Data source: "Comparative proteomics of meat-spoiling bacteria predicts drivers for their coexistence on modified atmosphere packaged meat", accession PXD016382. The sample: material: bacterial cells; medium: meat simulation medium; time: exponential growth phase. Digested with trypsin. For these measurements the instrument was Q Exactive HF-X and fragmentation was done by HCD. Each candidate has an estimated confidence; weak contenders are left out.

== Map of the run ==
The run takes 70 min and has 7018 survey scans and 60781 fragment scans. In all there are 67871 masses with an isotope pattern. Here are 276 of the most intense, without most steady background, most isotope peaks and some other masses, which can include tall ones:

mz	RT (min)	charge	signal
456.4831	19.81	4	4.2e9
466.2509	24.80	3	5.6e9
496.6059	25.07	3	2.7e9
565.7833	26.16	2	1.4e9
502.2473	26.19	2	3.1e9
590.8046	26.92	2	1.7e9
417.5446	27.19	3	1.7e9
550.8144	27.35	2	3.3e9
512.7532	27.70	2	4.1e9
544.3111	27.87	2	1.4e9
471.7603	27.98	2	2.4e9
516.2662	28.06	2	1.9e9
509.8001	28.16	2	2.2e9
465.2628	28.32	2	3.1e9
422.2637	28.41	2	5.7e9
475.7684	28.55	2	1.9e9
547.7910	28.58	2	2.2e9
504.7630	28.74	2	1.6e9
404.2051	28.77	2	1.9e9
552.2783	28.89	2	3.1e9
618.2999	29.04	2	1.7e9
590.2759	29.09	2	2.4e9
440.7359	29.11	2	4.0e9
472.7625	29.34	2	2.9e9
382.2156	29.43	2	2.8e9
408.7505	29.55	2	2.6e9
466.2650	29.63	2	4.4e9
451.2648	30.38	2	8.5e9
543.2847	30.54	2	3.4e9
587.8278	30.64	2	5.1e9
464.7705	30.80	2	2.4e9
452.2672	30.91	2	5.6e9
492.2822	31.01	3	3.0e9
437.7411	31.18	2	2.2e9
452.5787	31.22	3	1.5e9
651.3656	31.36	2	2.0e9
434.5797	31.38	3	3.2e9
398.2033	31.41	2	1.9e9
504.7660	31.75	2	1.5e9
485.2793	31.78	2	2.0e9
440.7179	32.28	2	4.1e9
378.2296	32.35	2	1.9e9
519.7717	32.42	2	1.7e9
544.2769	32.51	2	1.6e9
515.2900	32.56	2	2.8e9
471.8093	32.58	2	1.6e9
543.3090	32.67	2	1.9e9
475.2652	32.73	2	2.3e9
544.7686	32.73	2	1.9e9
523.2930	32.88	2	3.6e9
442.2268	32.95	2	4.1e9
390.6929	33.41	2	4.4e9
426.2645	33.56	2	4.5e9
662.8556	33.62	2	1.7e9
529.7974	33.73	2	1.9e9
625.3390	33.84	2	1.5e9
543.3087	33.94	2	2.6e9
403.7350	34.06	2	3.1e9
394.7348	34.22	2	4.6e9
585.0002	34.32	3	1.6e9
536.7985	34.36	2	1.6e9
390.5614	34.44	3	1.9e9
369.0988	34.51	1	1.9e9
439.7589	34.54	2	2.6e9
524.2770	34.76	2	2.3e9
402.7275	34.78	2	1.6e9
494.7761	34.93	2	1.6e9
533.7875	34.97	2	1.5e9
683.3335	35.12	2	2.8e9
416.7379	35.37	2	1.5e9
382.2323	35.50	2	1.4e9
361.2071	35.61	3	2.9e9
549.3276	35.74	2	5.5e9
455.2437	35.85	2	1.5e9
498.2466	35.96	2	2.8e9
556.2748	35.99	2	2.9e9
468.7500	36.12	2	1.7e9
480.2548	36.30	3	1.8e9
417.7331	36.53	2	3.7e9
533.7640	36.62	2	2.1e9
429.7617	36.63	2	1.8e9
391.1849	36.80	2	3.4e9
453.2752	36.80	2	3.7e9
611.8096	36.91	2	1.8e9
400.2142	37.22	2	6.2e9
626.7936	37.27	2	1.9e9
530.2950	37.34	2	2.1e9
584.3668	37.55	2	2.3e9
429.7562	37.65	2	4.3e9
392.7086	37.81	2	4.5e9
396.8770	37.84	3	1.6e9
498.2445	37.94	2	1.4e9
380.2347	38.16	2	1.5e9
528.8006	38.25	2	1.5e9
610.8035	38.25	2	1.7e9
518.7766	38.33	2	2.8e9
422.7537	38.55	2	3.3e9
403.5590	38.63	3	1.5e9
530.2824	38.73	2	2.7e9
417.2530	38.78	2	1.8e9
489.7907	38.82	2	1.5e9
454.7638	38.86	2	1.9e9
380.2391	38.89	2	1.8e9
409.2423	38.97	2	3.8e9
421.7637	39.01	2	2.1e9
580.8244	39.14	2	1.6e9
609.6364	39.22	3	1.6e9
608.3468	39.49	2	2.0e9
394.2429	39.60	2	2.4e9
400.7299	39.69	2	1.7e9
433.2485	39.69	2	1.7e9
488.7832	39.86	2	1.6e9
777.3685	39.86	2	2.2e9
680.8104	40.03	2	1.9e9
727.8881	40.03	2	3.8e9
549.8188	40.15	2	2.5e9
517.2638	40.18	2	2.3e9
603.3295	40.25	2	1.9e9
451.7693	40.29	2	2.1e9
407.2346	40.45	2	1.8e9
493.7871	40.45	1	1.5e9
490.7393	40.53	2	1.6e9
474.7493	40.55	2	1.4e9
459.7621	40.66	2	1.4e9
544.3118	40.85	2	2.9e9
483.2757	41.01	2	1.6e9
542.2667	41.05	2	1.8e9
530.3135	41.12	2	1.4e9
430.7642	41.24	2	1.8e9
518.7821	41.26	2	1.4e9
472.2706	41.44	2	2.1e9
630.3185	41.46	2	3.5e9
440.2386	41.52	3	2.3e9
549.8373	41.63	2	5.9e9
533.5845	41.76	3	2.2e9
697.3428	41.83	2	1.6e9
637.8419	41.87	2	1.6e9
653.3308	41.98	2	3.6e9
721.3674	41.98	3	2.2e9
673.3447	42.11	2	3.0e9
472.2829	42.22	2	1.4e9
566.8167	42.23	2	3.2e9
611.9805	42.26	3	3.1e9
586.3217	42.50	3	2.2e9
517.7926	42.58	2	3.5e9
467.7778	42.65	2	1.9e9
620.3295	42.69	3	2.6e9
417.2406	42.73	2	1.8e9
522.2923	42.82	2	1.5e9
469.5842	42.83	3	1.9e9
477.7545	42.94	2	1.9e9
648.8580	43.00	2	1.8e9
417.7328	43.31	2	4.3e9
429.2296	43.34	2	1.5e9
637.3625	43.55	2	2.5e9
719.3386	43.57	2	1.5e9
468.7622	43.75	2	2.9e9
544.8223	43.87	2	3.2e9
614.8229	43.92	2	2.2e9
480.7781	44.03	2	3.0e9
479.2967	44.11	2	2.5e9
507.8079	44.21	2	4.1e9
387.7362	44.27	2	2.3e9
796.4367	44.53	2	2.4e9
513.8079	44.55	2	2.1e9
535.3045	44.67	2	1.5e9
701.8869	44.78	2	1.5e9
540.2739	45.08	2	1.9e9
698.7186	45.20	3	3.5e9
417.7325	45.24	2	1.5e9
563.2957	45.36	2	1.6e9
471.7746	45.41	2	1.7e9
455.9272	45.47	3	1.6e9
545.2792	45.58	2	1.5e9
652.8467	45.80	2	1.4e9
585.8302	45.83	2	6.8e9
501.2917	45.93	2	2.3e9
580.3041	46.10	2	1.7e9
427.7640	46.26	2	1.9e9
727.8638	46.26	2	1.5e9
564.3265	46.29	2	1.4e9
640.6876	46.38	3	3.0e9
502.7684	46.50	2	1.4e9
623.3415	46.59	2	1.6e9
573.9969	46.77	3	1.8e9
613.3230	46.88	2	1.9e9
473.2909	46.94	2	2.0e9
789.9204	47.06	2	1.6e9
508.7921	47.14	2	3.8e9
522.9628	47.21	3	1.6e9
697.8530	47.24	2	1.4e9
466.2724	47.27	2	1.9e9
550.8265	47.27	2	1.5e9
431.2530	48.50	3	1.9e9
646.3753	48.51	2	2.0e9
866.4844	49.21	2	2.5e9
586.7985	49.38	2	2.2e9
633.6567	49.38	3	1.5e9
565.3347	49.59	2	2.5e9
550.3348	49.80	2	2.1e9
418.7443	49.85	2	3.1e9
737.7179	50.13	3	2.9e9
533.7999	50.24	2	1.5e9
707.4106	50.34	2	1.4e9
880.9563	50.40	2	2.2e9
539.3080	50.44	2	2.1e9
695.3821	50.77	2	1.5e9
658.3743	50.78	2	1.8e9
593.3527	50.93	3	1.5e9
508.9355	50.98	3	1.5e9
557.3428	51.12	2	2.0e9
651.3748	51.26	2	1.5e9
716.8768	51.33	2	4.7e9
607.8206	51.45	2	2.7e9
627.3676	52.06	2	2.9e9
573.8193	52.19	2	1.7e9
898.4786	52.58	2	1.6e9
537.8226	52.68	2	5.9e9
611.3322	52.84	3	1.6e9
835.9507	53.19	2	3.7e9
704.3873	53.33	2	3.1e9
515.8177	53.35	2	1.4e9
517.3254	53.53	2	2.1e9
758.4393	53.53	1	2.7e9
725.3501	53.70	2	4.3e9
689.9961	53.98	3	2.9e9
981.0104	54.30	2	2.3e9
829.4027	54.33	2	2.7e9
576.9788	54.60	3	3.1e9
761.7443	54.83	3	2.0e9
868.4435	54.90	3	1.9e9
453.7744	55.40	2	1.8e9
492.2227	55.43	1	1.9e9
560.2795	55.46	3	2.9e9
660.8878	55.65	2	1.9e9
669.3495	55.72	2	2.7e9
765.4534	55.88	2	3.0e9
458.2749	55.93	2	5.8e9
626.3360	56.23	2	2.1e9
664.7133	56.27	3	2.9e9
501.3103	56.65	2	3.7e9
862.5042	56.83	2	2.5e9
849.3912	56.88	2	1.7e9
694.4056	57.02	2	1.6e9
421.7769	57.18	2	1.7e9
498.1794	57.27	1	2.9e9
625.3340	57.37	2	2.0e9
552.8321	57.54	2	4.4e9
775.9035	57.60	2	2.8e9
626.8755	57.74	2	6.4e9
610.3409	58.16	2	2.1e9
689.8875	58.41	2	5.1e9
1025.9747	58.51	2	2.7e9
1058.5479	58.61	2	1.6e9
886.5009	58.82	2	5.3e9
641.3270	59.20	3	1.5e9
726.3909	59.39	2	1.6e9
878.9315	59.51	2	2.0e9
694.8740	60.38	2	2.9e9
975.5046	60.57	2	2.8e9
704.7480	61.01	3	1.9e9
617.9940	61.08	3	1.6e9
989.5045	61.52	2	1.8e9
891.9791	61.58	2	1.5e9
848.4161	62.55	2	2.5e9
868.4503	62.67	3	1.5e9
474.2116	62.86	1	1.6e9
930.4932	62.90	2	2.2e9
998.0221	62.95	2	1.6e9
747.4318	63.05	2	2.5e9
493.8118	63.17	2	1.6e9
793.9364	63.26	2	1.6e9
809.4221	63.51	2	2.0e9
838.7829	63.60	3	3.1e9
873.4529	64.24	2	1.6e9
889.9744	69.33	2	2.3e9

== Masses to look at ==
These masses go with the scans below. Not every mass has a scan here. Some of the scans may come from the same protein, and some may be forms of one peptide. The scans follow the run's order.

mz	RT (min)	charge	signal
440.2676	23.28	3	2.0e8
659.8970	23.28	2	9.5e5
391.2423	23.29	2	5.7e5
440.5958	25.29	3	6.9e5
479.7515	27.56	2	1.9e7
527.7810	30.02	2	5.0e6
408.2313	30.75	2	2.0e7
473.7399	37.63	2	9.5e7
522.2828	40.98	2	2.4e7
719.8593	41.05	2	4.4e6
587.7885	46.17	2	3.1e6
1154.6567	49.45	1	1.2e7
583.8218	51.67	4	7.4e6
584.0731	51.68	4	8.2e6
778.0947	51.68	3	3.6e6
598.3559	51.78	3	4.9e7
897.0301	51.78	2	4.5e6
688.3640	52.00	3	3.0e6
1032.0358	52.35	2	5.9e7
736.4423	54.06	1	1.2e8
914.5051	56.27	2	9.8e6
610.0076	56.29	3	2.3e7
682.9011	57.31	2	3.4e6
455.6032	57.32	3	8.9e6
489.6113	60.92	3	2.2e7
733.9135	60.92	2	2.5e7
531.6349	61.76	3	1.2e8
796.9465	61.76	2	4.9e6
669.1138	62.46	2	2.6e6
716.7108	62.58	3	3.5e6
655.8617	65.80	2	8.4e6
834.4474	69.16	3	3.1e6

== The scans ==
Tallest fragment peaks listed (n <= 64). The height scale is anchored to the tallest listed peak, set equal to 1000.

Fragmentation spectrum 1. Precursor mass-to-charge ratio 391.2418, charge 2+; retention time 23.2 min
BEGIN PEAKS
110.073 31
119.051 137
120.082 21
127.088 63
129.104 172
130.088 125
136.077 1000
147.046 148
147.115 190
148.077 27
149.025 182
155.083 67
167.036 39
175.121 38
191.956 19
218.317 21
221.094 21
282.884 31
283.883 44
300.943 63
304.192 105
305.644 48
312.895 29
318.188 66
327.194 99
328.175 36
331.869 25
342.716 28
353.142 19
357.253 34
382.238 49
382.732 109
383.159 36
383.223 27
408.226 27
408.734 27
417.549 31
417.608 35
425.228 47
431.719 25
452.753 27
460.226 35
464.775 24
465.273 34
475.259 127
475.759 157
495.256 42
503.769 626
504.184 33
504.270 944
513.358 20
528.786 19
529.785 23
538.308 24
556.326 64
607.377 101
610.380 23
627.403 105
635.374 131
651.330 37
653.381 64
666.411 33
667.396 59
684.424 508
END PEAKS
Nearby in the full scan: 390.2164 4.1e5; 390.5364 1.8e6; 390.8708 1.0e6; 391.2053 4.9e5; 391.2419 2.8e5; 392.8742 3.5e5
Assigned peaks:
147.115 → y1 +K
357.253 → y3 +PL
513.358 → y4 +R
627.403 → y5 +N
684.424 → y6 +G
342.716 → y6++
155.083 → b2 +PG
425.228 → b4 +NR
635.374 → b6 +PL
318.188 → b6++
129.104 → y1-H2O
130.088 → y1-NH3
610.380 → y5-NH3
667.396 → y6-NH3
504.270 → b5-H2O
127.088 → a2
607.377 → a6
382.238 → prec-H2O++
382.732 → prec-NH3++
328.175 → internal-GNR
Top candidate: PGNRPLK - 0.98
From: DNA-directed RNA polymerase subunit beta' (rpoC, A0AB35G0Q7)

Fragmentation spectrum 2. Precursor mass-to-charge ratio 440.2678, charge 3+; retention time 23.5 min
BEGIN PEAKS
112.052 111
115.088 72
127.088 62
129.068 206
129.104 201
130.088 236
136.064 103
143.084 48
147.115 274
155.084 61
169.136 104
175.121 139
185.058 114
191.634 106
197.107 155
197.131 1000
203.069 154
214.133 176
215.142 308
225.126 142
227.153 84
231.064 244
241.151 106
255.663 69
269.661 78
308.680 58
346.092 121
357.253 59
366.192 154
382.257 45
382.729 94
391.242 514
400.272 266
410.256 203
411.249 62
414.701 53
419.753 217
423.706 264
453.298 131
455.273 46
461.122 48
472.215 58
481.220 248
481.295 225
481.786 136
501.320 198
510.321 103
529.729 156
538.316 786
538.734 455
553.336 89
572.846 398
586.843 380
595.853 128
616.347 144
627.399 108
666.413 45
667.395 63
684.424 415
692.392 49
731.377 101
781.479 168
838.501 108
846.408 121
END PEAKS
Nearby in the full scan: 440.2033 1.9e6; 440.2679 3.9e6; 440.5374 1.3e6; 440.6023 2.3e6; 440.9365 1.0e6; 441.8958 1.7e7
Against scan 1, this peptide measures about 537.31 Da heavier. The two peak together, so the shorter may have broken off the longer in the ion source. The peaks in common include that scan's y1, y3, y5 and y6. Moved by the same mass, divided by the ion's charge: scan 1's b2 to 692.392 (b8 here), b6++ to 586.843 (b12++ here).
Assigned peaks:
147.115 → y1 +K
357.253 → y3 +PL
627.399 → y5 +NR
684.424 → y6 +G
781.479 → y7 +P
391.242 → y7++
838.501 → y8 +G
419.753 → y8++
455.273 → y9++ +A
553.336 → y11++ +PV
214.133 → b2 +GR
410.256 → b4 +PV
481.295 → b5 +A
241.151 → b5++
538.316 → b6 +G
269.661 → b6++
692.392 → b8 +PG
586.843 → b12++
129.104 → y1-H2O
130.088 → y1-NH3
667.395 → y6-NH3
382.729 → y7-NH3++
197.107 → b2-NH3
453.298 → a5
510.321 → a6
Top candidate: GRPVAGPGNRPLK - 0.99
From: DNA-directed RNA polymerase subunit beta' (rpoC, A0AB35G0Q7)

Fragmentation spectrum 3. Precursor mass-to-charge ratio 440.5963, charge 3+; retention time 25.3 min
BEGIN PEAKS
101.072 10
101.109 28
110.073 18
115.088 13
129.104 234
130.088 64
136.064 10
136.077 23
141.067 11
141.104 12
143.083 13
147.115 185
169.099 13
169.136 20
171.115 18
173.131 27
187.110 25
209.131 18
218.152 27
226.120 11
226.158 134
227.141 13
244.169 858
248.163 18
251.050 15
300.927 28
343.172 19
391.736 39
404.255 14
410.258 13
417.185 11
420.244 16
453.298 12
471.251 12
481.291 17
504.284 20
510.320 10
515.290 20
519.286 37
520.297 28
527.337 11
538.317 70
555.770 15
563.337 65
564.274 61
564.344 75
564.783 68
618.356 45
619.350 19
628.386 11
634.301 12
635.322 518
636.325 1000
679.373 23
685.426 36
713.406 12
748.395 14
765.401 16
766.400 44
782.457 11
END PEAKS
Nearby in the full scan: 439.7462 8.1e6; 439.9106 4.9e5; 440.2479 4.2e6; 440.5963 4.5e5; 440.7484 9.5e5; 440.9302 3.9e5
Relative to scan 2, this peptide measures about 0.99 Da heavier. Recurring here: that scan's b4, b5, b6 and y1. Shifted by that mass, divided by the ion's charge: scan 2's y5 to 628.386, y7 to 782.457, y7++ to 391.736, y8++ to 420.244.
Assigned peaks:
147.115 → y1 +K
628.386 → y5
782.457 → y7 +PG
391.736 → y7++
420.244 → y8++ +G
410.258 → b4
481.291 → b5 +A
538.317 → b6 +G
129.104 → y1-H2O
130.088 → y1-NH3
520.297 → b6-H2O
618.356 → b7-NH3
453.298 → a5
510.320 → a6
101.109 → imm K
Top candidate: GRPVAGPGN[Deamidated]RPLK - 0.65; alternatively another sequence or form - 0.35
From: DNA-directed RNA polymerase subunit beta' (rpoC, A0AB35G0Q7), if the peptide is right

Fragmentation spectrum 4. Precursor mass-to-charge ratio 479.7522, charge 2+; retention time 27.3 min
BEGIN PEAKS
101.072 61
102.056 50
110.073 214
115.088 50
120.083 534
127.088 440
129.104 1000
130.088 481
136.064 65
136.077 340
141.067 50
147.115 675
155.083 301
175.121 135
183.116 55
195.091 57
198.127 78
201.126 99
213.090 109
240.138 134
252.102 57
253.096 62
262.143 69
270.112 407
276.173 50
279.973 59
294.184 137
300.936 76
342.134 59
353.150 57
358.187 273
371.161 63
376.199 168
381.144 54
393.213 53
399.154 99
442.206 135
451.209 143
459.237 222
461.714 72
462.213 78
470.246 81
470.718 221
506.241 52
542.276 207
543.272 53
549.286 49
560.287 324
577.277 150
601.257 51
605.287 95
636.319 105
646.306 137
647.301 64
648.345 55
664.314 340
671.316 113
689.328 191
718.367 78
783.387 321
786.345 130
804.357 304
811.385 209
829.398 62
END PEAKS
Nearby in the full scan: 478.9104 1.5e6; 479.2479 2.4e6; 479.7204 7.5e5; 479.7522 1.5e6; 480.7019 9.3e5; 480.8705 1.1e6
Assigned peaks:
147.115 → y1 +K
294.184 → y2 +F
506.241 → b4
577.277 → b5 +A
664.314 → b6 +S
811.385 → b7 +F
129.104 → y1-H2O
130.088 → y1-NH3
276.173 → y2-H2O
646.306 → b6-H2O
549.286 → a5
636.319 → a6
783.387 → a7
470.246 → prec-H2O++
102.056 → imm E
120.083 → imm F
136.077 → imm Y
Top candidate: REYGASFK with an M+1 precursor - 0.98
From: DNA-directed RNA polymerase subunit beta' (rpoC, A0AB35G0Q7)

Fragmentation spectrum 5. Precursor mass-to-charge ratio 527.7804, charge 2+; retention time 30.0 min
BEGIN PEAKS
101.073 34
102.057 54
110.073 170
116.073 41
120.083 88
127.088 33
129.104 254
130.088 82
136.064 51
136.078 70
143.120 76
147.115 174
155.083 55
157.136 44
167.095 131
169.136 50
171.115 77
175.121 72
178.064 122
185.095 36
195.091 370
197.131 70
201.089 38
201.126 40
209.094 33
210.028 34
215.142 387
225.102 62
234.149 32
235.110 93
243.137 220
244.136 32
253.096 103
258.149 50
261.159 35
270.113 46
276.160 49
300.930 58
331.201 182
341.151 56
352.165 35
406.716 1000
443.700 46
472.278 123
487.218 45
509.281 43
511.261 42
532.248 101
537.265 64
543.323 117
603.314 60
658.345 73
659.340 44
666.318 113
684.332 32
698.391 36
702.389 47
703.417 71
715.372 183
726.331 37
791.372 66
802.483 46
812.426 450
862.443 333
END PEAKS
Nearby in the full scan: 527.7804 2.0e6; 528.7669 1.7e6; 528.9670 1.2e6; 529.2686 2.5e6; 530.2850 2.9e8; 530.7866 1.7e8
Assigned peaks:
147.115 → y1 +K
276.160 → y2 +E
472.278 → y4 +PV
543.323 → y5 +A
658.345 → y6 +D
715.372 → y7 +G
812.426 → y8 +P
406.716 → y8++
243.137 → b2 +IE
129.104 → y1-H2O
130.088 → y1-NH3
258.149 → y2-H2O
215.142 → a2
127.088 → internal-PG-CO
155.083 → internal-PG
169.136 → internal-PV-CO
197.131 → internal-PV
270.113 → internal-PGD
341.151 → internal-PGDA
102.057 → imm E
Top candidate: IEPGDAPVEK - 0.99
From: DNA-directed RNA polymerase subunit beta' (rpoC, A0AB35G0Q7)

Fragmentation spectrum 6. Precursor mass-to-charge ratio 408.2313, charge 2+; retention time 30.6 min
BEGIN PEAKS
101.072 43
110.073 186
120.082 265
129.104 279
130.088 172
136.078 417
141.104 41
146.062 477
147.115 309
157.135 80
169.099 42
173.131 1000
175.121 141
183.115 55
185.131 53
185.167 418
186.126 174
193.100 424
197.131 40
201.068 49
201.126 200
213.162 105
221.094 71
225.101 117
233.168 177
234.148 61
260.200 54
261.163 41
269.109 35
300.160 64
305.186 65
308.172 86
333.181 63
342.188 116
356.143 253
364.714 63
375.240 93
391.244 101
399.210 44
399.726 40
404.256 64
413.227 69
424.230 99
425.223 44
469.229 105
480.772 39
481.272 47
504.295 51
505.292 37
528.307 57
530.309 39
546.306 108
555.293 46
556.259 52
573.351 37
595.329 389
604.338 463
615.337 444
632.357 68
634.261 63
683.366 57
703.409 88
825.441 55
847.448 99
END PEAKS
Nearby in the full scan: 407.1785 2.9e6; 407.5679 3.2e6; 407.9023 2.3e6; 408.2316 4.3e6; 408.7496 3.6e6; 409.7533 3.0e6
Assigned peaks:
147.115 → y1 +K
260.200 → y2 +L
391.244 → y3 +M
528.307 → y4 +H
615.337 → y5 +S
308.172 → y5++
364.714 → y6++ +L
201.126 → b2 +SL
425.223 → b4 +SH
556.259 → b5 +M
129.104 → y1-H2O
130.088 → y1-NH3
183.115 → b2-H2O
173.131 → a2
356.143 → internal-SHM
469.229 → internal-LSHM
110.073 → imm H
Top candidate: SLSHMLK - 0.98
From: DNA-directed RNA polymerase subunit beta' (rpoC, A0AB35G0Q7)
Likely interfering peptide: LVAEVASK [z=2] - b2 213.162, y2 234.148, y3 305.186, y4 404.256, y6 604.338, y7 703.409

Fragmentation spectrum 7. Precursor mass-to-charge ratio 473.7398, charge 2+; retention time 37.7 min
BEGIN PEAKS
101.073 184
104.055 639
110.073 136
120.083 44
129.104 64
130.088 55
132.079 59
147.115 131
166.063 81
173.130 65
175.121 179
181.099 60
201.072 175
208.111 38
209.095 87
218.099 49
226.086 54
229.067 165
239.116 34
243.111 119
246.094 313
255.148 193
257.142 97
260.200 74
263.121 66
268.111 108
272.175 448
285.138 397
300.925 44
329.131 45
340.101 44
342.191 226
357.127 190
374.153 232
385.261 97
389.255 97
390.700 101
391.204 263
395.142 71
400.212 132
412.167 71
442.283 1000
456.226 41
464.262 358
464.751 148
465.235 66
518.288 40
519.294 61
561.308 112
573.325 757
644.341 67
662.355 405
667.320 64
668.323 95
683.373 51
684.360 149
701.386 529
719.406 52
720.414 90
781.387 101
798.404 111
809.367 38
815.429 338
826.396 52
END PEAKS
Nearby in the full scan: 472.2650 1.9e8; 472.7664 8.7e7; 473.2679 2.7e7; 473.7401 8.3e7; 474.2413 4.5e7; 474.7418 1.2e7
Assigned peaks:
175.121 → y1 +R
272.175 → y2 +P
385.261 → y3 +L
442.283 → y4 +G
573.325 → y5 +M
701.386 → y6 +Q
815.429 → y7 +N
246.094 → b2 +MN
374.153 → b3 +Q
255.148 → y2-NH3
684.360 → y6-NH3
798.404 → y7-NH3
229.067 → b2-NH3
357.127 → b3-NH3
218.099 → a2
243.111 → internal-NQ
101.073 → imm Q
104.055 → imm M
Top candidate: MNQMGLPR - 0.99
From: DNA-directed RNA polymerase subunit beta' (rpoC, A0AB35G0Q7)

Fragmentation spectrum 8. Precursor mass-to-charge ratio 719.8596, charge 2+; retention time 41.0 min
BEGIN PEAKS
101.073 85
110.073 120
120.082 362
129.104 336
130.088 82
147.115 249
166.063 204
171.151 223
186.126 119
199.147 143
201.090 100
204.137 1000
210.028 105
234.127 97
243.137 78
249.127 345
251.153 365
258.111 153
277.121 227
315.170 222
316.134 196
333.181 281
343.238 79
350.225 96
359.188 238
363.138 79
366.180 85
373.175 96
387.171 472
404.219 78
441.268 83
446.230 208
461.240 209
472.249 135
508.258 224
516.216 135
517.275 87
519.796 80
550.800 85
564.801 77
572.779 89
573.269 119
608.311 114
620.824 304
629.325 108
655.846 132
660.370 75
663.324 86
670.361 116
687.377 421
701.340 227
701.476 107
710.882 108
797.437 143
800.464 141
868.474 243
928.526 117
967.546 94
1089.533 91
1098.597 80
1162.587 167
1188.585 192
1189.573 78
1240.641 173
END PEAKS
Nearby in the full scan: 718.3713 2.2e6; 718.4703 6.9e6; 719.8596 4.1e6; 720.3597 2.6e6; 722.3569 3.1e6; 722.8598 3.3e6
Assigned peaks:
147.115 → y1 +K
446.230 → y4 +SPD
517.275 → y5 +A
687.377 → y7 +GL
800.464 → y8 +I
928.526 → y9 +Q
1162.587 → y11 +SM[Oxidation]
277.121 → b2 +FE
129.104 → y1-H2O
130.088 → y1-NH3
670.361 → y7-NH3
1098.597 → y11-CH4SO
249.127 → a2
363.138 → internal-SM[Oxidation]Q
101.073 → imm Q
120.082 → imm F
Top candidate: FESM[Oxidation]QIGLASPDK - 0.99
From: DNA-directed RNA polymerase subunit beta' (rpoC, A0AB35G0Q7)

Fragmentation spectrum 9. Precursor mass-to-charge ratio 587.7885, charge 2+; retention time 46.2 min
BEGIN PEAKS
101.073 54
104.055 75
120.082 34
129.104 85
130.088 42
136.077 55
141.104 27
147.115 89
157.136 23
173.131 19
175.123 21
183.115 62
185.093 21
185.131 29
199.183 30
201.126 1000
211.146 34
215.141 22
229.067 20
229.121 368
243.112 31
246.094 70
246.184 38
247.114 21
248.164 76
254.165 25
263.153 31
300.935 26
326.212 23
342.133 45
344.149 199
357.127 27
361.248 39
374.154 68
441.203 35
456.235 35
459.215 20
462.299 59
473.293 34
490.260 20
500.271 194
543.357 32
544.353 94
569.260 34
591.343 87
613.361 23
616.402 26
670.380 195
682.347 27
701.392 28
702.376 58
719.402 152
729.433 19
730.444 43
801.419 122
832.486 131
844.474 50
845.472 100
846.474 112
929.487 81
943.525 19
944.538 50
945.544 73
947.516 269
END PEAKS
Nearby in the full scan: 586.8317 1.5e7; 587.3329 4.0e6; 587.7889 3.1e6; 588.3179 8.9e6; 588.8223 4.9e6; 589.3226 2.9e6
Compared with scan 7, the neutral mass is about 228.10 Da heavier. Recurring here: that scan's b2 and b3. Moved by the same mass: scan 7's y2 to 500.271 (y4 here), y3 to 613.361 (y5 here), y4 to 670.380 (y6 here), y5 to 801.419 (y7 here), y6 to 929.487 (y8 here).
Assigned peaks:
247.114 → y2 +PM
500.271 → y4 +PR
613.361 → y5 +L
670.380 → y6 +G
801.419 → y7 +M
929.487 → y8 +Q
246.094 → b2 +MN
374.154 → b3 +Q
229.067 → b2-NH3
357.127 → b3-NH3
101.073 → imm Q
104.055 → imm M
Top candidate: MNQMGLPRPM - 0.99
From: DNA-directed RNA polymerase subunit beta' (rpoC, A0AB35G0Q7)

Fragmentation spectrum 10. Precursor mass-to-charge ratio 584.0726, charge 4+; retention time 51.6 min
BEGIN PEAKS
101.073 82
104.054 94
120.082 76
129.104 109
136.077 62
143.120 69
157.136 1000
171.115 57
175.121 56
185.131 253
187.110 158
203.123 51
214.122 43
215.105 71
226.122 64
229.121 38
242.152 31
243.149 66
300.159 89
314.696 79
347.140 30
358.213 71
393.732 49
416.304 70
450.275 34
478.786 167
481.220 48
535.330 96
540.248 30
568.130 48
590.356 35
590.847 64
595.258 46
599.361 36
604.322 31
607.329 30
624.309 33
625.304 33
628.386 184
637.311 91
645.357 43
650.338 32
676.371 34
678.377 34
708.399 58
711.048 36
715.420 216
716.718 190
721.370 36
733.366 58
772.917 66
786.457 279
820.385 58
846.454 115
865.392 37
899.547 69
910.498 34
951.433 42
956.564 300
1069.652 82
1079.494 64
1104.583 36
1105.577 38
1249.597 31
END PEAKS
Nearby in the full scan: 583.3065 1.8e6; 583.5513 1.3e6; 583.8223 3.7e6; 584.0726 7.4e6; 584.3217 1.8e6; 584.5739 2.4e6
Assigned peaks:
175.121 → y1 +R
416.304 → y3 +KI
628.386 → y5 +PD
314.696 → y5++
715.420 → y6 +S
358.213 → y6++
786.457 → y7 +A
393.732 → y7++
899.547 → y8 +L
450.275 → y8++
956.564 → y9 +G
478.786 → y9++
1069.652 → y10 +I
535.330 → y10++
599.361 → y11++ +Q
708.399 → y13++ +SM
772.917 → y14++ +E
846.454 → y15++ +F
910.498 → y16++ +K
645.357 → y17+++ +N
678.377 → y18+++ +V
716.718 → y19+++ +D
185.131 → b2 +AI
300.159 → b3 +D
590.356 → y11-H2O++
590.847 → y11-NH3++
157.136 → a2
143.120 → internal-IG-CO
171.115 → internal-IG
187.110 → internal-DV-CO
214.122 → internal-VN
215.105 → internal-DV
229.121 → internal-ID
242.152 → internal-QI
243.149 → internal-NK
347.140 → internal-SMQ
101.073 → imm Q
104.054 → imm M
120.082 → imm F
Top candidate: AIDVNKFESMQIGLASPDKIR with an M+1 precursor - 0.98
From: DNA-directed RNA polymerase subunit beta' (rpoC, A0AB35G0Q7)

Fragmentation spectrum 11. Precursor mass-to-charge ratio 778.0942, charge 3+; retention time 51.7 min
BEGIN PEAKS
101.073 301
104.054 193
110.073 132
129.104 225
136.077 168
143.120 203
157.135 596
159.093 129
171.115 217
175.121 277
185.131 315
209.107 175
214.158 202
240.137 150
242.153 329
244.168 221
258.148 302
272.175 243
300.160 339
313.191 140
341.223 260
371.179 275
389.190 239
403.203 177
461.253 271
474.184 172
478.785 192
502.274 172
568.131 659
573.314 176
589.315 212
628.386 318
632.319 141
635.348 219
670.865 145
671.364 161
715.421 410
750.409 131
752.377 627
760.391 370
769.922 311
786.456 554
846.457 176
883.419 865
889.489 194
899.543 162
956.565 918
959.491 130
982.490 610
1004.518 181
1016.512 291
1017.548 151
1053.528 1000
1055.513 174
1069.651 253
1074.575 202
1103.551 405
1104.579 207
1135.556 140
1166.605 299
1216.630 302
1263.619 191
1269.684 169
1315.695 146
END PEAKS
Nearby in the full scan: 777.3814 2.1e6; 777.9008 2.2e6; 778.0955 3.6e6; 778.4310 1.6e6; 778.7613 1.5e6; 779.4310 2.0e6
Assigned peaks:
175.121 → y1 +R
628.386 → y5
715.421 → y6 +S
786.456 → y7 +A
899.543 → y8 +L
956.565 → y9 +G
478.785 → y9++
1069.651 → y10 +I
846.457 → y15++
1074.575 → y19++
185.131 → b2 +AI
300.160 → b3 +D
1004.518 → b9
1135.556 → b10 +M
1263.619 → b11 +Q
632.319 → b11++
157.135 → a2
242.153 → internal-GLA
101.073 → imm Q
104.054 → imm M
Top candidate: AIDVNKFESMQIGLASPDKIR - 0.99
From: DNA-directed RNA polymerase subunit beta' (rpoC, A0AB35G0Q7)

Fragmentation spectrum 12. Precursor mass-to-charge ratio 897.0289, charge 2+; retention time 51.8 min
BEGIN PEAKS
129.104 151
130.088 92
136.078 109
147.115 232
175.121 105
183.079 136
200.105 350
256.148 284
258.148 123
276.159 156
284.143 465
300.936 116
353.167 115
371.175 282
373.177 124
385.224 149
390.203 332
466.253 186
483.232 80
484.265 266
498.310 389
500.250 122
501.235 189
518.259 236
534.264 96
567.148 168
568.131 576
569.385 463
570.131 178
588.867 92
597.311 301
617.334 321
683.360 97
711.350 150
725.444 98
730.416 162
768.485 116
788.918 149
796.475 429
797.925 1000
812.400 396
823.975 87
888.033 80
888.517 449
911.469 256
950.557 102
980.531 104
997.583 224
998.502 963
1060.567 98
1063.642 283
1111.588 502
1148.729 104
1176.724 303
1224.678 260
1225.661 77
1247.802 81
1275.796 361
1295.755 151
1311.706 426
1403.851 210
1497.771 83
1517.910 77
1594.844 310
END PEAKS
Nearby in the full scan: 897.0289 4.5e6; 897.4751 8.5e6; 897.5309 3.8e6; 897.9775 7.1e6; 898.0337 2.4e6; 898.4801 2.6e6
Assigned peaks:
147.115 → y1 +K
276.159 → y2 +E
390.203 → y3 +N
518.259 → y4 +Q
617.334 → y5 +V
730.416 → y6 +I
997.583 → y9 +PGI
1295.755 → y12 +LNA
498.310 → b4
725.444 → b6 +LN
796.475 → b7 +A
950.557 → b9 +PG
1063.642 → b10 +I
1176.724 → b11 +I
588.867 → b11++
1275.796 → b12 +V
1403.851 → b13 +Q
1517.910 → b14 +N
823.975 → b15++ +E
129.104 → y1-H2O
130.088 → y1-NH3
258.148 → y2-H2O
373.177 → y3-NH3
500.250 → y4-H2O
501.235 → y4-NH3
768.485 → a7
1148.729 → a11
1247.802 → a12
888.033 → prec-H2O++
888.517 → prec-NH3++
Top candidate: RLLDLNAPGIIVQNEK - 0.99
From: DNA-directed RNA polymerase subunit beta' (rpoC, A0AB35G0Q7)
Likely interfering peptide: AQPWSLISVTNPDTHK [z=2] - b2 200.105, y3 385.224, y5 597.311, b6 683.360, y6 711.350, y7 812.400, y8 911.469, y9 998.502, y10 1111.588, y11 1224.678, y12 1311.706, y14 1594.844

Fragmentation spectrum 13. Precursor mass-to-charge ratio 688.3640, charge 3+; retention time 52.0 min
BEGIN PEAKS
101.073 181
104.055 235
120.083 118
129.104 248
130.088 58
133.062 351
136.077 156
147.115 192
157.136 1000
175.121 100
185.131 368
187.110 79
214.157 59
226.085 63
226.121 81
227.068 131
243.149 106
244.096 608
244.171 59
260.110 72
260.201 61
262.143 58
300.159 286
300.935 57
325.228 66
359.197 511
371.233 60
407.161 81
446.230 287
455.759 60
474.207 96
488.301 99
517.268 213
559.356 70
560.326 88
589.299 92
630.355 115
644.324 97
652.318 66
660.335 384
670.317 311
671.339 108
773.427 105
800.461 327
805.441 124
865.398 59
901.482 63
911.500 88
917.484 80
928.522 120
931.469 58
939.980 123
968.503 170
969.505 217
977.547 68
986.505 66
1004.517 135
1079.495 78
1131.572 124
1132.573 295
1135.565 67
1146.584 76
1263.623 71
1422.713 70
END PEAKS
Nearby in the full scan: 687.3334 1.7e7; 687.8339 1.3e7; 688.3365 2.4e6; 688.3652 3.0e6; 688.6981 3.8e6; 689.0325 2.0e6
Compared with scan 11, the neutral mass is about 269.19 Da lighter. The peaks in common include scan 11's b2, b3, b9, b10 and b11. Shifted by that mass: that scan's y5 to 359.197 (y3 here), y6 to 446.230 (y4 here), y7 to 517.268 (y5 here), y8 to 630.355 (y6 here), y10 to 800.461 (y8 here).
Assigned peaks:
147.115 → y1 +K
262.143 → y2 +D
359.197 → y3 +P
446.230 → y4 +S
517.268 → y5 +A
630.355 → y6 +L
800.461 → y8 +IG
928.522 → y9 +Q
1422.713 → y13
939.980 → y17++
185.131 → b2 +AI
300.159 → b3 +D
917.484 → b8
1004.517 → b9 +S
1135.565 → b10 +M
1263.623 → b11 +Q
129.104 → y1-H2O
130.088 → y1-NH3
911.500 → y9-NH3
455.759 → y9-H2O++
931.469 → y17-NH3++
986.505 → b9-H2O
157.136 → a2
243.149 → internal-NK
260.110 → internal-MQ
101.073 → imm Q
104.055 → imm M
120.083 → imm F
Top candidate: AIDVNKFESMQIGLASPDK - 0.99
From: DNA-directed RNA polymerase subunit beta' (rpoC, A0AB35G0Q7)

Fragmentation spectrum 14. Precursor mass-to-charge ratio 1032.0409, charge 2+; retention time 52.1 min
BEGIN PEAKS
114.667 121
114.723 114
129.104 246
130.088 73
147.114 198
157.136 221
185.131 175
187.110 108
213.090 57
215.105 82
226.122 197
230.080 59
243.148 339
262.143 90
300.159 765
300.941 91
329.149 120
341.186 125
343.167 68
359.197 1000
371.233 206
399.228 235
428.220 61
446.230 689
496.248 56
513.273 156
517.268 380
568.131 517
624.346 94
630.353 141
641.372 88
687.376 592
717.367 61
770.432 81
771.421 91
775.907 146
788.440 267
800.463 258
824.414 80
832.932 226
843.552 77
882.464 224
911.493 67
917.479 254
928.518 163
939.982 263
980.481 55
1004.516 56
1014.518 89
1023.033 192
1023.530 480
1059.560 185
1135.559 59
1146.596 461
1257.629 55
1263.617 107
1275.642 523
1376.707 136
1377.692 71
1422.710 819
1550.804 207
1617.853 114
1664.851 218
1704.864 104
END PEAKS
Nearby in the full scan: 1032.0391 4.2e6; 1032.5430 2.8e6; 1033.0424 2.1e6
Same neutral mass as scan 13, in a different charge state and at about the same time. The peaks in common include scan 13's y3, y4, y5, y6, y8, y9, y13 and y17++.
Assigned peaks:
147.114 → y1 +K
262.143 → y2 +D
359.197 → y3 +P
446.230 → y4 +S
517.268 → y5 +A
630.353 → y6 +L
687.376 → y7 +G
800.463 → y8 +I
928.518 → y9 +Q
1059.560 → y10 +M
1146.596 → y11 +S
1275.642 → y12 +E
1422.710 → y13 +F
1550.804 → y14 +K
775.907 → y14++
1664.851 → y15 +N
832.932 → y15++
882.464 → y16++ +V
939.982 → y17++ +D
185.131 → b2 +AI
300.159 → b3 +D
399.228 → b4 +V
513.273 → b5 +N
641.372 → b6 +K
788.440 → b7 +F
917.479 → b8 +E
1004.516 → b9 +S
1135.559 → b10 +M
1263.617 → b11 +Q
1376.707 → b12 +I
717.367 → b13++ +G
1617.853 → b15 +LA
129.104 → y1-H2O
130.088 → y1-NH3
341.186 → y3-H2O
428.220 → y4-H2O
911.493 → y9-NH3
1257.629 → y12-H2O
824.414 → y15-NH3++
496.248 → b5-NH3
624.346 → b6-NH3
770.432 → b7-H2O
157.136 → a2
371.233 → a4
1023.033 → prec-H2O++
1023.530 → prec-NH3++
187.110 → internal-DV-CO
213.090 → internal-PD
215.105 → internal-DV
243.148 → internal-NK
329.149 → internal-DVN
Top candidate: AIDVNKFESMQIGLASPDK - 0.99
From: DNA-directed RNA polymerase subunit beta' (rpoC, A0AB35G0Q7)

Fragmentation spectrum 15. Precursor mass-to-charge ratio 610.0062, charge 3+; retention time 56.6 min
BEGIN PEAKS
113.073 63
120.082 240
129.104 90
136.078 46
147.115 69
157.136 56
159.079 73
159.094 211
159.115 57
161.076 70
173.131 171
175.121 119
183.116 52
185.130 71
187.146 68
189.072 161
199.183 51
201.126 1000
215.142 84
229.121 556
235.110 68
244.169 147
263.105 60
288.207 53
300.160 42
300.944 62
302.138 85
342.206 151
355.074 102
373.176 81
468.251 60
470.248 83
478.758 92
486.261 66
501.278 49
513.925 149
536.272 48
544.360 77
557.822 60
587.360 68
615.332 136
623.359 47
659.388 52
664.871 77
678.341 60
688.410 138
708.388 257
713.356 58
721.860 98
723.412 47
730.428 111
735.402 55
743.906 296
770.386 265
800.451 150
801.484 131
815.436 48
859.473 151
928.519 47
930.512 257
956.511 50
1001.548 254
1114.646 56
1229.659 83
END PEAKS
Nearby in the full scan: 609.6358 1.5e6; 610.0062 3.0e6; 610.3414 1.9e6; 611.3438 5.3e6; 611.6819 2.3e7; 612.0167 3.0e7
Assigned peaks:
175.121 → y1 +R
544.360 → y4 +QLK
659.388 → y5 +D
730.428 → y6 +A
859.473 → y7 +E
930.512 → y8 +A
1001.548 → y9 +A
501.278 → y9++
557.822 → y10++ +L
1229.659 → y11 +D
615.332 → y11++
664.871 → y12++ +V
708.388 → y13++ +S
743.906 → y14++ +A
800.451 → y15++ +L
229.121 → b2 +DL
342.206 → b3 +L
201.126 → a2
157.136 → internal-LA-CO
159.079 → internal-AS
185.130 → internal-LA
300.160 → internal-DLA
302.138 → internal-SVD
373.176 → internal-ASVD
Top candidate: DLLASVDLAAEADQLKR - 0.99
From: DNA-directed RNA polymerase subunit beta' (rpoC, A0AB35G0Q7)

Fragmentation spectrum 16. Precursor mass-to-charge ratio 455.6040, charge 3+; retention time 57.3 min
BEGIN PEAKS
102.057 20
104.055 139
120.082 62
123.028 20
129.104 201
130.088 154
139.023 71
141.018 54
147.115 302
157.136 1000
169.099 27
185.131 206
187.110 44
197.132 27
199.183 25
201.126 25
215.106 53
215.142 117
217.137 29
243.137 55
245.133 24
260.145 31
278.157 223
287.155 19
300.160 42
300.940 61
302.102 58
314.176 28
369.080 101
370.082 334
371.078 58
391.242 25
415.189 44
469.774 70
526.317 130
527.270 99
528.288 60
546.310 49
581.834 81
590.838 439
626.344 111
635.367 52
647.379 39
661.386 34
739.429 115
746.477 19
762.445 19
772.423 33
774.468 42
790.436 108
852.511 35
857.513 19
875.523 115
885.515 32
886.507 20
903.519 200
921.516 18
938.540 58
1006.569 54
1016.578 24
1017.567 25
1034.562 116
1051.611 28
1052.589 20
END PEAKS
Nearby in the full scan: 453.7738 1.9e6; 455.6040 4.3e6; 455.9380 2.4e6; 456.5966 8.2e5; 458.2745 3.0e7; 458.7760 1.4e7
Assigned peaks:
147.115 → y1 +K
278.157 → y2 +M
391.242 → y3 +I
635.367 → y5 +PF
938.540 → y7 +FR
469.774 → y7++
526.317 → y8++ +L
590.838 → y9++ +E
647.379 → y10++ +I
185.131 → b2 +AI
314.176 → b3 +E
129.104 → y1-H2O
130.088 → y1-NH3
260.145 → y2-H2O
921.516 → y7-NH3
581.834 → y9-H2O++
157.136 → a2
215.142 → internal-IE-CO
217.137 → internal-PF-CO
243.137 → internal-IE
245.133 → internal-PF
546.310 → internal-ELFR
102.057 → imm E
104.055 → imm M
120.082 → imm F
Top candidate: AIELFRPFIMK - 0.99
From: DNA-directed RNA polymerase subunit beta' (rpoC, A0AB35G0Q7)

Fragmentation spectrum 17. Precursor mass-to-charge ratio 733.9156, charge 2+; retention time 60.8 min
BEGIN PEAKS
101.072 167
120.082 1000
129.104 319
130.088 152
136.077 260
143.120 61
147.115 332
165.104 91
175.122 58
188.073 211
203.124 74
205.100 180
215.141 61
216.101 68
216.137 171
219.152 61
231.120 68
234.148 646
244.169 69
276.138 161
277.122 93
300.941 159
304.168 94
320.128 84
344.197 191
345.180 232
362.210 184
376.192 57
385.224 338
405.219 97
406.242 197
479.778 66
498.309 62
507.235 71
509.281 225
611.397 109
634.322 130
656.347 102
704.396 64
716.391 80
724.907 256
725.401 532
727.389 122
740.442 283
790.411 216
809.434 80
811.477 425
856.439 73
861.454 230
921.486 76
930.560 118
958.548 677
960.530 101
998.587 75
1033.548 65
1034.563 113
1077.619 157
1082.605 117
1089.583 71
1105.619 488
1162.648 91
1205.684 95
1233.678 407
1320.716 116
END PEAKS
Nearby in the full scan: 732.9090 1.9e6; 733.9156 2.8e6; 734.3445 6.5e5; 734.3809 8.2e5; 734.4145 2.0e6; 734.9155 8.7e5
Assigned peaks:
147.115 → y1 +K
234.148 → y2 +S
362.210 → y3 +Q
509.281 → y4 +F
656.347 → y5 +F
727.389 → y6 +A
856.439 → y7 +E
1082.605 → y9 +II
385.224 → b3 +RLD
498.309 → b4 +I
611.397 → b5 +I
740.442 → b6 +E
811.477 → b7 +A
406.242 → b7++
958.548 → b8 +F
479.778 → b8++
1105.619 → b9 +F
1233.678 → b10 +Q
1320.716 → b11 +S
129.104 → y1-H2O
130.088 → y1-NH3
216.137 → y2-H2O
344.197 → y3-H2O
345.180 → y3-NH3
1077.619 → a9
1205.684 → a10
724.907 → prec-H2O++
725.401 → prec-NH3++
216.101 → internal-QS
276.138 → internal-FQ
101.072 → imm Q
120.082 → imm F
Top candidate: RLDIIEAFFQSK - 0.99
From: DNA-directed RNA polymerase subunit beta' (rpoC, A0AB35G0Q7)

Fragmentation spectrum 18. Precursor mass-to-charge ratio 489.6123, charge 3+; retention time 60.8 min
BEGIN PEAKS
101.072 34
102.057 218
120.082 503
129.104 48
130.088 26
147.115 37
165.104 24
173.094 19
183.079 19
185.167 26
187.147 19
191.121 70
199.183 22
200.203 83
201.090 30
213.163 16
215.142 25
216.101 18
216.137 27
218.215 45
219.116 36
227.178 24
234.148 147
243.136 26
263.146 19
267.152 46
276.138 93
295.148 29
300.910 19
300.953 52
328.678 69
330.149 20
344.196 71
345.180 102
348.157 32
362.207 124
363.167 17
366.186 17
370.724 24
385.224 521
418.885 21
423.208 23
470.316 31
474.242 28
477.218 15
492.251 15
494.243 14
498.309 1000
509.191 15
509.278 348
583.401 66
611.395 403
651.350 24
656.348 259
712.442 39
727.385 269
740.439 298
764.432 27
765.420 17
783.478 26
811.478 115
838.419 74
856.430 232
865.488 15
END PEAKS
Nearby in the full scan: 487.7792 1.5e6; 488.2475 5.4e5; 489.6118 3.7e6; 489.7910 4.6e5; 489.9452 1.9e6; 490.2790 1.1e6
The same neutral mass as scan 17, in a different charge state and at about the same time. The peaks in common include scan 17's b7, y1, y2, y3, y4, y5, y6 and y7.
Assigned peaks:
147.115 → y1 +K
234.148 → y2 +S
362.207 → y3 +Q
509.278 → y4 +F
656.348 → y5 +F
328.678 → y5++
727.385 → y6 +A
856.430 → y7 +E
385.224 → b3 +RLD
498.309 → b4 +I
611.395 → b5 +I
740.439 → b6 +E
370.724 → b6++
811.478 → b7 +A
129.104 → y1-H2O
130.088 → y1-NH3
216.137 → y2-H2O
344.196 → y3-H2O
345.180 → y3-NH3
173.094 → y3-NH3++
492.251 → y4-NH3
838.419 → y7-H2O
470.316 → a4
583.401 → a5
712.442 → a6
783.478 → a7
183.079 → internal-EA-H2O
191.121 → internal-AF-CO
199.183 → internal-II-CO
201.090 → internal-EA
215.142 → internal-IE-CO
216.101 → internal-QS
219.116 → internal-AF
227.178 → internal-II
243.136 → internal-IE
267.152 → internal-FF-CO
276.138 → internal-FQ
295.148 → internal-FF
366.186 → internal-AFF
423.208 → internal-FFQ
494.243 → internal-AFFQ
101.072 → imm Q
102.057 → imm E
120.082 → imm F
Top candidate: RLDIIEAFFQSK - 0.99
From: DNA-directed RNA polymerase subunit beta' (rpoC, A0AB35G0Q7)

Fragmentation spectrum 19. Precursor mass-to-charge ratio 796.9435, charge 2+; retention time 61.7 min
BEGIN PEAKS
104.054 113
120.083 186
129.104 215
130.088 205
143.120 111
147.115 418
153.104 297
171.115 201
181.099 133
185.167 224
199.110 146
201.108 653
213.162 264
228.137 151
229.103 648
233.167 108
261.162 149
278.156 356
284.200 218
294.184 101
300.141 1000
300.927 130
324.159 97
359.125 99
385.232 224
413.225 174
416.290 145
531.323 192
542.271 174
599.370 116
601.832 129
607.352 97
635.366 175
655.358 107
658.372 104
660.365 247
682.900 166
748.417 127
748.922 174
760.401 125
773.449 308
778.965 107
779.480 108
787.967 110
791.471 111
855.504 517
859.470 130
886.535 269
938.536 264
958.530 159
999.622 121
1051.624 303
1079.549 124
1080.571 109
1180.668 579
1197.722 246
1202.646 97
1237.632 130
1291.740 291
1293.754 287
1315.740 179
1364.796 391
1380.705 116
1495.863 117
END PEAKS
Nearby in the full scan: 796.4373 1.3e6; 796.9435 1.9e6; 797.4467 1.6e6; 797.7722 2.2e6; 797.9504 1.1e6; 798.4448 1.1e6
Relative to scan 16, the neutral mass is about 228.08 Da heavier. Recurring here: scan 16's y1, y2, y5 and y7. Moved by the same mass: scan 16's b3 to 542.271 (b5 here).
Assigned peaks:
147.115 → y1 +K
278.156 → y2 +M
635.366 → y5 +PFI
791.471 → y6 +R
938.536 → y7 +F
1051.624 → y8 +L
1180.668 → y9 +E
1293.754 → y10 +I
1364.796 → y11 +A
682.900 → y11++
748.417 → y12++ +M
229.103 → b2 +PM
300.141 → b3 +A
413.225 → b4 +I
542.271 → b5 +E
655.358 → b6 +L
958.530 → b8 +FR
1202.646 → b10 +PF
601.832 → b10++
1315.740 → b11 +I
658.372 → b11++
129.104 → y1-H2O
130.088 → y1-NH3
201.108 → a2
385.232 → a4
233.167 → internal-LF-CO
261.162 → internal-LF
104.054 → imm M
120.083 → imm F
748.922 → y12++ isotope
Top candidate: PMAIELFRPFIMK - 0.99
From: DNA-directed RNA polymerase subunit beta' (rpoC, A0AB35G0Q7)

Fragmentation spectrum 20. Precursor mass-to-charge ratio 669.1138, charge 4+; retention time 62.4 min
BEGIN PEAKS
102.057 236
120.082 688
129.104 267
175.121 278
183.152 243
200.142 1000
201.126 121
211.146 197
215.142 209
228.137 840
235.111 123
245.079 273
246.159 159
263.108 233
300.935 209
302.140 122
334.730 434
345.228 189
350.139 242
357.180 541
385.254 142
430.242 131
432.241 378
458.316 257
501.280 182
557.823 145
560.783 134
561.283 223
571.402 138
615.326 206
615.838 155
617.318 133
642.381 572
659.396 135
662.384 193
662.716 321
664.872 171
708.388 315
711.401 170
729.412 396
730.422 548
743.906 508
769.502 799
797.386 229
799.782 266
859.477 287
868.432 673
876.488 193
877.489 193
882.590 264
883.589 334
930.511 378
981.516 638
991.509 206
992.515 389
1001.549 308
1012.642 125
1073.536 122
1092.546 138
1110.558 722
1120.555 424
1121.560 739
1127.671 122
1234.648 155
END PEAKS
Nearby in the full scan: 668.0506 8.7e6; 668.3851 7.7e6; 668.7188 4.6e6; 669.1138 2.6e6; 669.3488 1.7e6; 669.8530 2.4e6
Assigned peaks:
175.121 → y1 +R
659.396 → y5
730.422 → y6 +A
859.477 → y7 +E
430.242 → y7++
930.511 → y8 +A
1001.549 → y9 +A
501.280 → y9++
557.823 → y10++ +L
664.872 → y12++ +VD
708.388 → y13++ +S
743.906 → y14++ +A
799.782 → y23+++
1073.536 → b11
200.142 → y3-NH3++
1120.555 → b23-NH3++
302.140 → internal-SVD
357.180 → internal-DQL
102.057 → imm E
Top candidate: AGM[Oxidation]GAEAIKDLLASVDLAAEADQLKR with an M+1 precursor - 0.99
From: DNA-directed RNA polymerase subunit beta' (rpoC, A0AB35G0Q7)

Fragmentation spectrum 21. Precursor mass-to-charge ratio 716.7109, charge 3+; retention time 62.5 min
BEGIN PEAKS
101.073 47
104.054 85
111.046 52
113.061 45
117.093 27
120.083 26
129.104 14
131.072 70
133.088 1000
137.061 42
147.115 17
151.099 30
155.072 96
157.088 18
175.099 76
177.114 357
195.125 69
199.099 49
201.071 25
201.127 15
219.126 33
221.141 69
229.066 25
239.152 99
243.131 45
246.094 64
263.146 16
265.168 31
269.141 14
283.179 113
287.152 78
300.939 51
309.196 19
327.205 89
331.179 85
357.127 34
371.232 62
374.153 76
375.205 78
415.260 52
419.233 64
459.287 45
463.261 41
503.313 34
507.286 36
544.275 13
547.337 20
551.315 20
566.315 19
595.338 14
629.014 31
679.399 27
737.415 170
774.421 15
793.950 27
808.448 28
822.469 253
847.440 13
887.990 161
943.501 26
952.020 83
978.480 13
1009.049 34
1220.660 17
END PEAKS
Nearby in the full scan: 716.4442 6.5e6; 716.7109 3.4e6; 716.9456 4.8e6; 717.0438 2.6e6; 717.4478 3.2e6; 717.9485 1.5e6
Against scan 9, this peptide measures about 973.55 Da heavier. The peaks in common include that scan's b2 and b3. Shifted by that mass: scan 9's y2 to 1220.660 (y10 here).
Assigned peaks:
263.146 → y2 +PF
566.315 → y4 +FR
679.399 → y5 +L
808.448 → y6 +E
1220.660 → y10
737.415 → y12++ +PR
793.950 → y13++ +L
822.469 → y14++ +G
887.990 → y15++ +M
952.020 → y16++ +Q
1009.049 → y17++ +N
246.094 → b2 +MN
374.153 → b3 +Q
943.501 → b16++
229.066 → b2-NH3
357.127 → b3-NH3
101.073 → imm Q
104.054 → imm M
120.083 → imm F
Top candidate: MNQMGLPRPMAIELFRPF - 0.99
From: DNA-directed RNA polymerase subunit beta' (rpoC, A0AB35G0Q7)

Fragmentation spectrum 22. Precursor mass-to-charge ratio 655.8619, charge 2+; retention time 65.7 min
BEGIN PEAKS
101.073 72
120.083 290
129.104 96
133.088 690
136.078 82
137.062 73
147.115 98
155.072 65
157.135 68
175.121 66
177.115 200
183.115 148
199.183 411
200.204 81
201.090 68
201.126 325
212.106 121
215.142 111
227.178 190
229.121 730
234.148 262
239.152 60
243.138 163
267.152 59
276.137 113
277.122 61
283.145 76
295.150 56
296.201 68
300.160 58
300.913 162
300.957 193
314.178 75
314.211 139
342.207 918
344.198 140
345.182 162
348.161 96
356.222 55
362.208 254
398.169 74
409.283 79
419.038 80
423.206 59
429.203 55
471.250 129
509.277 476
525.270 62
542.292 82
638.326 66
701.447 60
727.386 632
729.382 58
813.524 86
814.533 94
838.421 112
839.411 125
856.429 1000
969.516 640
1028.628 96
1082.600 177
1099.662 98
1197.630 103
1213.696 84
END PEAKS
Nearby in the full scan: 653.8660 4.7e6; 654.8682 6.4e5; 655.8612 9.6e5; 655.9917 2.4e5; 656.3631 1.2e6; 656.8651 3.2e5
Compared with scan 18, this peptide measures about 156.11 Da lighter. Shared peaks include scan 18's y1, y2, y3, y4, y6 and y7. Shifted by that mass: scan 18's b3 to 229.121 (b2 here), b4 to 342.207 (b3 here).
Assigned peaks:
147.115 → y1 +K
234.148 → y2 +S
362.208 → y3 +Q
509.277 → y4 +F
727.386 → y6 +AF
856.429 → y7 +E
969.516 → y8 +I
1082.600 → y9 +I
1197.630 → y10 +D
229.121 → b2 +LD
342.207 → b3 +I
129.104 → y1-H2O
344.198 → y3-H2O
345.182 → y3-NH3
838.421 → y7-H2O
839.411 → y7-NH3
201.126 → a2
314.211 → a3
199.183 → internal-II-CO
201.090 → internal-EA
215.142 → internal-IE-CO
227.178 → internal-II
243.138 → internal-IE
267.152 → internal-FF-CO
276.137 → internal-FQ
295.150 → internal-FF
314.178 → internal-IEA
348.161 → internal-EAF
356.222 → internal-IIE
423.206 → internal-FFQ
471.250 → internal-DIIE
101.073 → imm Q
120.083 → imm F
Top candidate: LDIIEAFFQSK - 0.99
From: DNA-directed RNA polymerase subunit beta' (rpoC, A0AB35G0Q7)

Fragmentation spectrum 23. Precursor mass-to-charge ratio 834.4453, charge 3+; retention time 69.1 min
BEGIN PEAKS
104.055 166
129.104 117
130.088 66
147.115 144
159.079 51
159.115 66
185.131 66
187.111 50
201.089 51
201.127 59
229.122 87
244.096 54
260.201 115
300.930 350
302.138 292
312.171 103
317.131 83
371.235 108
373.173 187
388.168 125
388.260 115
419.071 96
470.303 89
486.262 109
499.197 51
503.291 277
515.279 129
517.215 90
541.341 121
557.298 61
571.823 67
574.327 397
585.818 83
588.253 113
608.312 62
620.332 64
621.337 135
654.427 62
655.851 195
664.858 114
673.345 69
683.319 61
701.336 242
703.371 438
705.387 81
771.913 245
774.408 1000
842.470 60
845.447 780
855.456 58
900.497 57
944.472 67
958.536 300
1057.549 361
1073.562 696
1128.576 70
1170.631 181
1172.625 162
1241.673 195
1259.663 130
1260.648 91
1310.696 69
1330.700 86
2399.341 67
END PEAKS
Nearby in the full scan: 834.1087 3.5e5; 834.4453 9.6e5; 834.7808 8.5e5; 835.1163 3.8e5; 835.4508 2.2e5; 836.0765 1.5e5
Assigned peaks:
147.115 → y1 +K
260.201 → y2 +L
388.260 → y3 +Q
503.291 → y4 +D
574.327 → y5 +A
703.371 → y6 +E
774.408 → y7 +A
845.447 → y8 +A
958.536 → y9 +L
1073.562 → y10 +D
1172.625 → y11 +V
1259.663 → y12 +S
1330.700 → y13 +A
900.497 → y17++
317.131 → b4
388.168 → b5 +A
517.215 → b6 +E
588.253 → b7 +A
701.336 → b8 +I
944.472 → b10 +KD
1057.549 → b11 +L
1170.631 → b12 +L
585.818 → b12++
1241.673 → b13 +A
621.337 → b13++
664.858 → b14++ +S
771.913 → b16++ +VD
129.104 → y1-H2O
130.088 → y1-NH3
371.235 → y3-NH3
486.262 → y4-NH3
557.298 → y5-NH3
499.197 → b6-H2O
683.319 → b8-H2O
1310.696 → b14-H2O
655.851 → b14-H2O++
705.387 → b15-H2O++
855.456 → b18-NH3++
673.345 → a8
159.079 → internal-AS
159.115 → internal-SV-CO
185.131 → internal-AI
187.111 → internal-SV
201.089 → internal-AE
201.127 → internal-DL-CO
229.122 → internal-DL
244.096 → internal-DQ
302.138 → internal-SVD
470.303 → internal-IKDL
104.055 → imm M
Top candidate: AGMGAEAIKDLLASVDLAAEADQLK with an M+1 precursor - 0.99
From: DNA-directed RNA polymerase subunit beta' (rpoC, A0AB35G0Q7)

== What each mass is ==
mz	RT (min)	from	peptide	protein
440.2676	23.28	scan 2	GRPVAGPGNRPLK	rpoC
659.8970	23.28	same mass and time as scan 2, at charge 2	GRPVAGPGNRPLK	rpoC
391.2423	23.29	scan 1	PGNRPLK	rpoC
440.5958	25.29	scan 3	GRPVAGPGN[Deamidated]RPLK (uncertain)	rpoC, if the peptide is right
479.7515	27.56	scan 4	REYGASFK with an M+1 precursor	rpoC
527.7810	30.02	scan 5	IEPGDAPVEK	rpoC
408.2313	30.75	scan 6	SLSHMLK	rpoC
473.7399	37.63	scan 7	MNQMGLPR	rpoC
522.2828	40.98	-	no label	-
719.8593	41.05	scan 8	FESM[Oxidation]QIGLASPDK	rpoC
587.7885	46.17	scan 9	MNQMGLPRPM	rpoC
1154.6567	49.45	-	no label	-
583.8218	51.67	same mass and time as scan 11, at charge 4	AIDVNKFESMQIGLASPDKIR	rpoC
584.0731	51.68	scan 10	AIDVNKFESMQIGLASPDKIR with an M+1 precursor	rpoC
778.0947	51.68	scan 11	AIDVNKFESMQIGLASPDKIR	rpoC
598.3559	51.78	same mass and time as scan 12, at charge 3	RLLDLNAPGIIVQNEK	rpoC
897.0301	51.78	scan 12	RLLDLNAPGIIVQNEK	rpoC
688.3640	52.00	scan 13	AIDVNKFESMQIGLASPDK	rpoC
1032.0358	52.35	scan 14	AIDVNKFESMQIGLASPDK	rpoC
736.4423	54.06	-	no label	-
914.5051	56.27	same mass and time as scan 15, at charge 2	DLLASVDLAAEADQLKR	rpoC
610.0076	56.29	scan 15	DLLASVDLAAEADQLKR	rpoC
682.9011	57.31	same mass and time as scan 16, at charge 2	AIELFRPFIMK	rpoC
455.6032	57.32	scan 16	AIELFRPFIMK	rpoC
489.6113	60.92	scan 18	RLDIIEAFFQSK	rpoC
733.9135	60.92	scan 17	RLDIIEAFFQSK	rpoC
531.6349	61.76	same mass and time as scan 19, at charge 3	PMAIELFRPFIMK	rpoC
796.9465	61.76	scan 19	PMAIELFRPFIMK	rpoC
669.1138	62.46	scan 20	AGM[Oxidation]GAEAIKDLLASVDLAAEADQLKR with an M+1 precursor	rpoC
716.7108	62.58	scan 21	MNQMGLPRPMAIELFRPF	rpoC
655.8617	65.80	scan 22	LDIIEAFFQSK	rpoC
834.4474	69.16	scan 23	AGMGAEAIKDLLASVDLAAEADQLK with an M+1 precursor	rpoC

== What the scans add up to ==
- Scans 1, 2, 4, 5, 6, 7, 8, 9, 10, 11, 12, 13, 14, 15, 16, 17, 18, 19, 20, 21, 22 and 23: 19 peptides of DNA-directed RNA polymerase subunit beta' (rpoC, A0AB35G0Q7). These scans cover residues 2-22, 138-147, 161-194, 210-221, 271-286, 303-322 and 353-373 of its 1220 residues. Scan 3 may belong here too.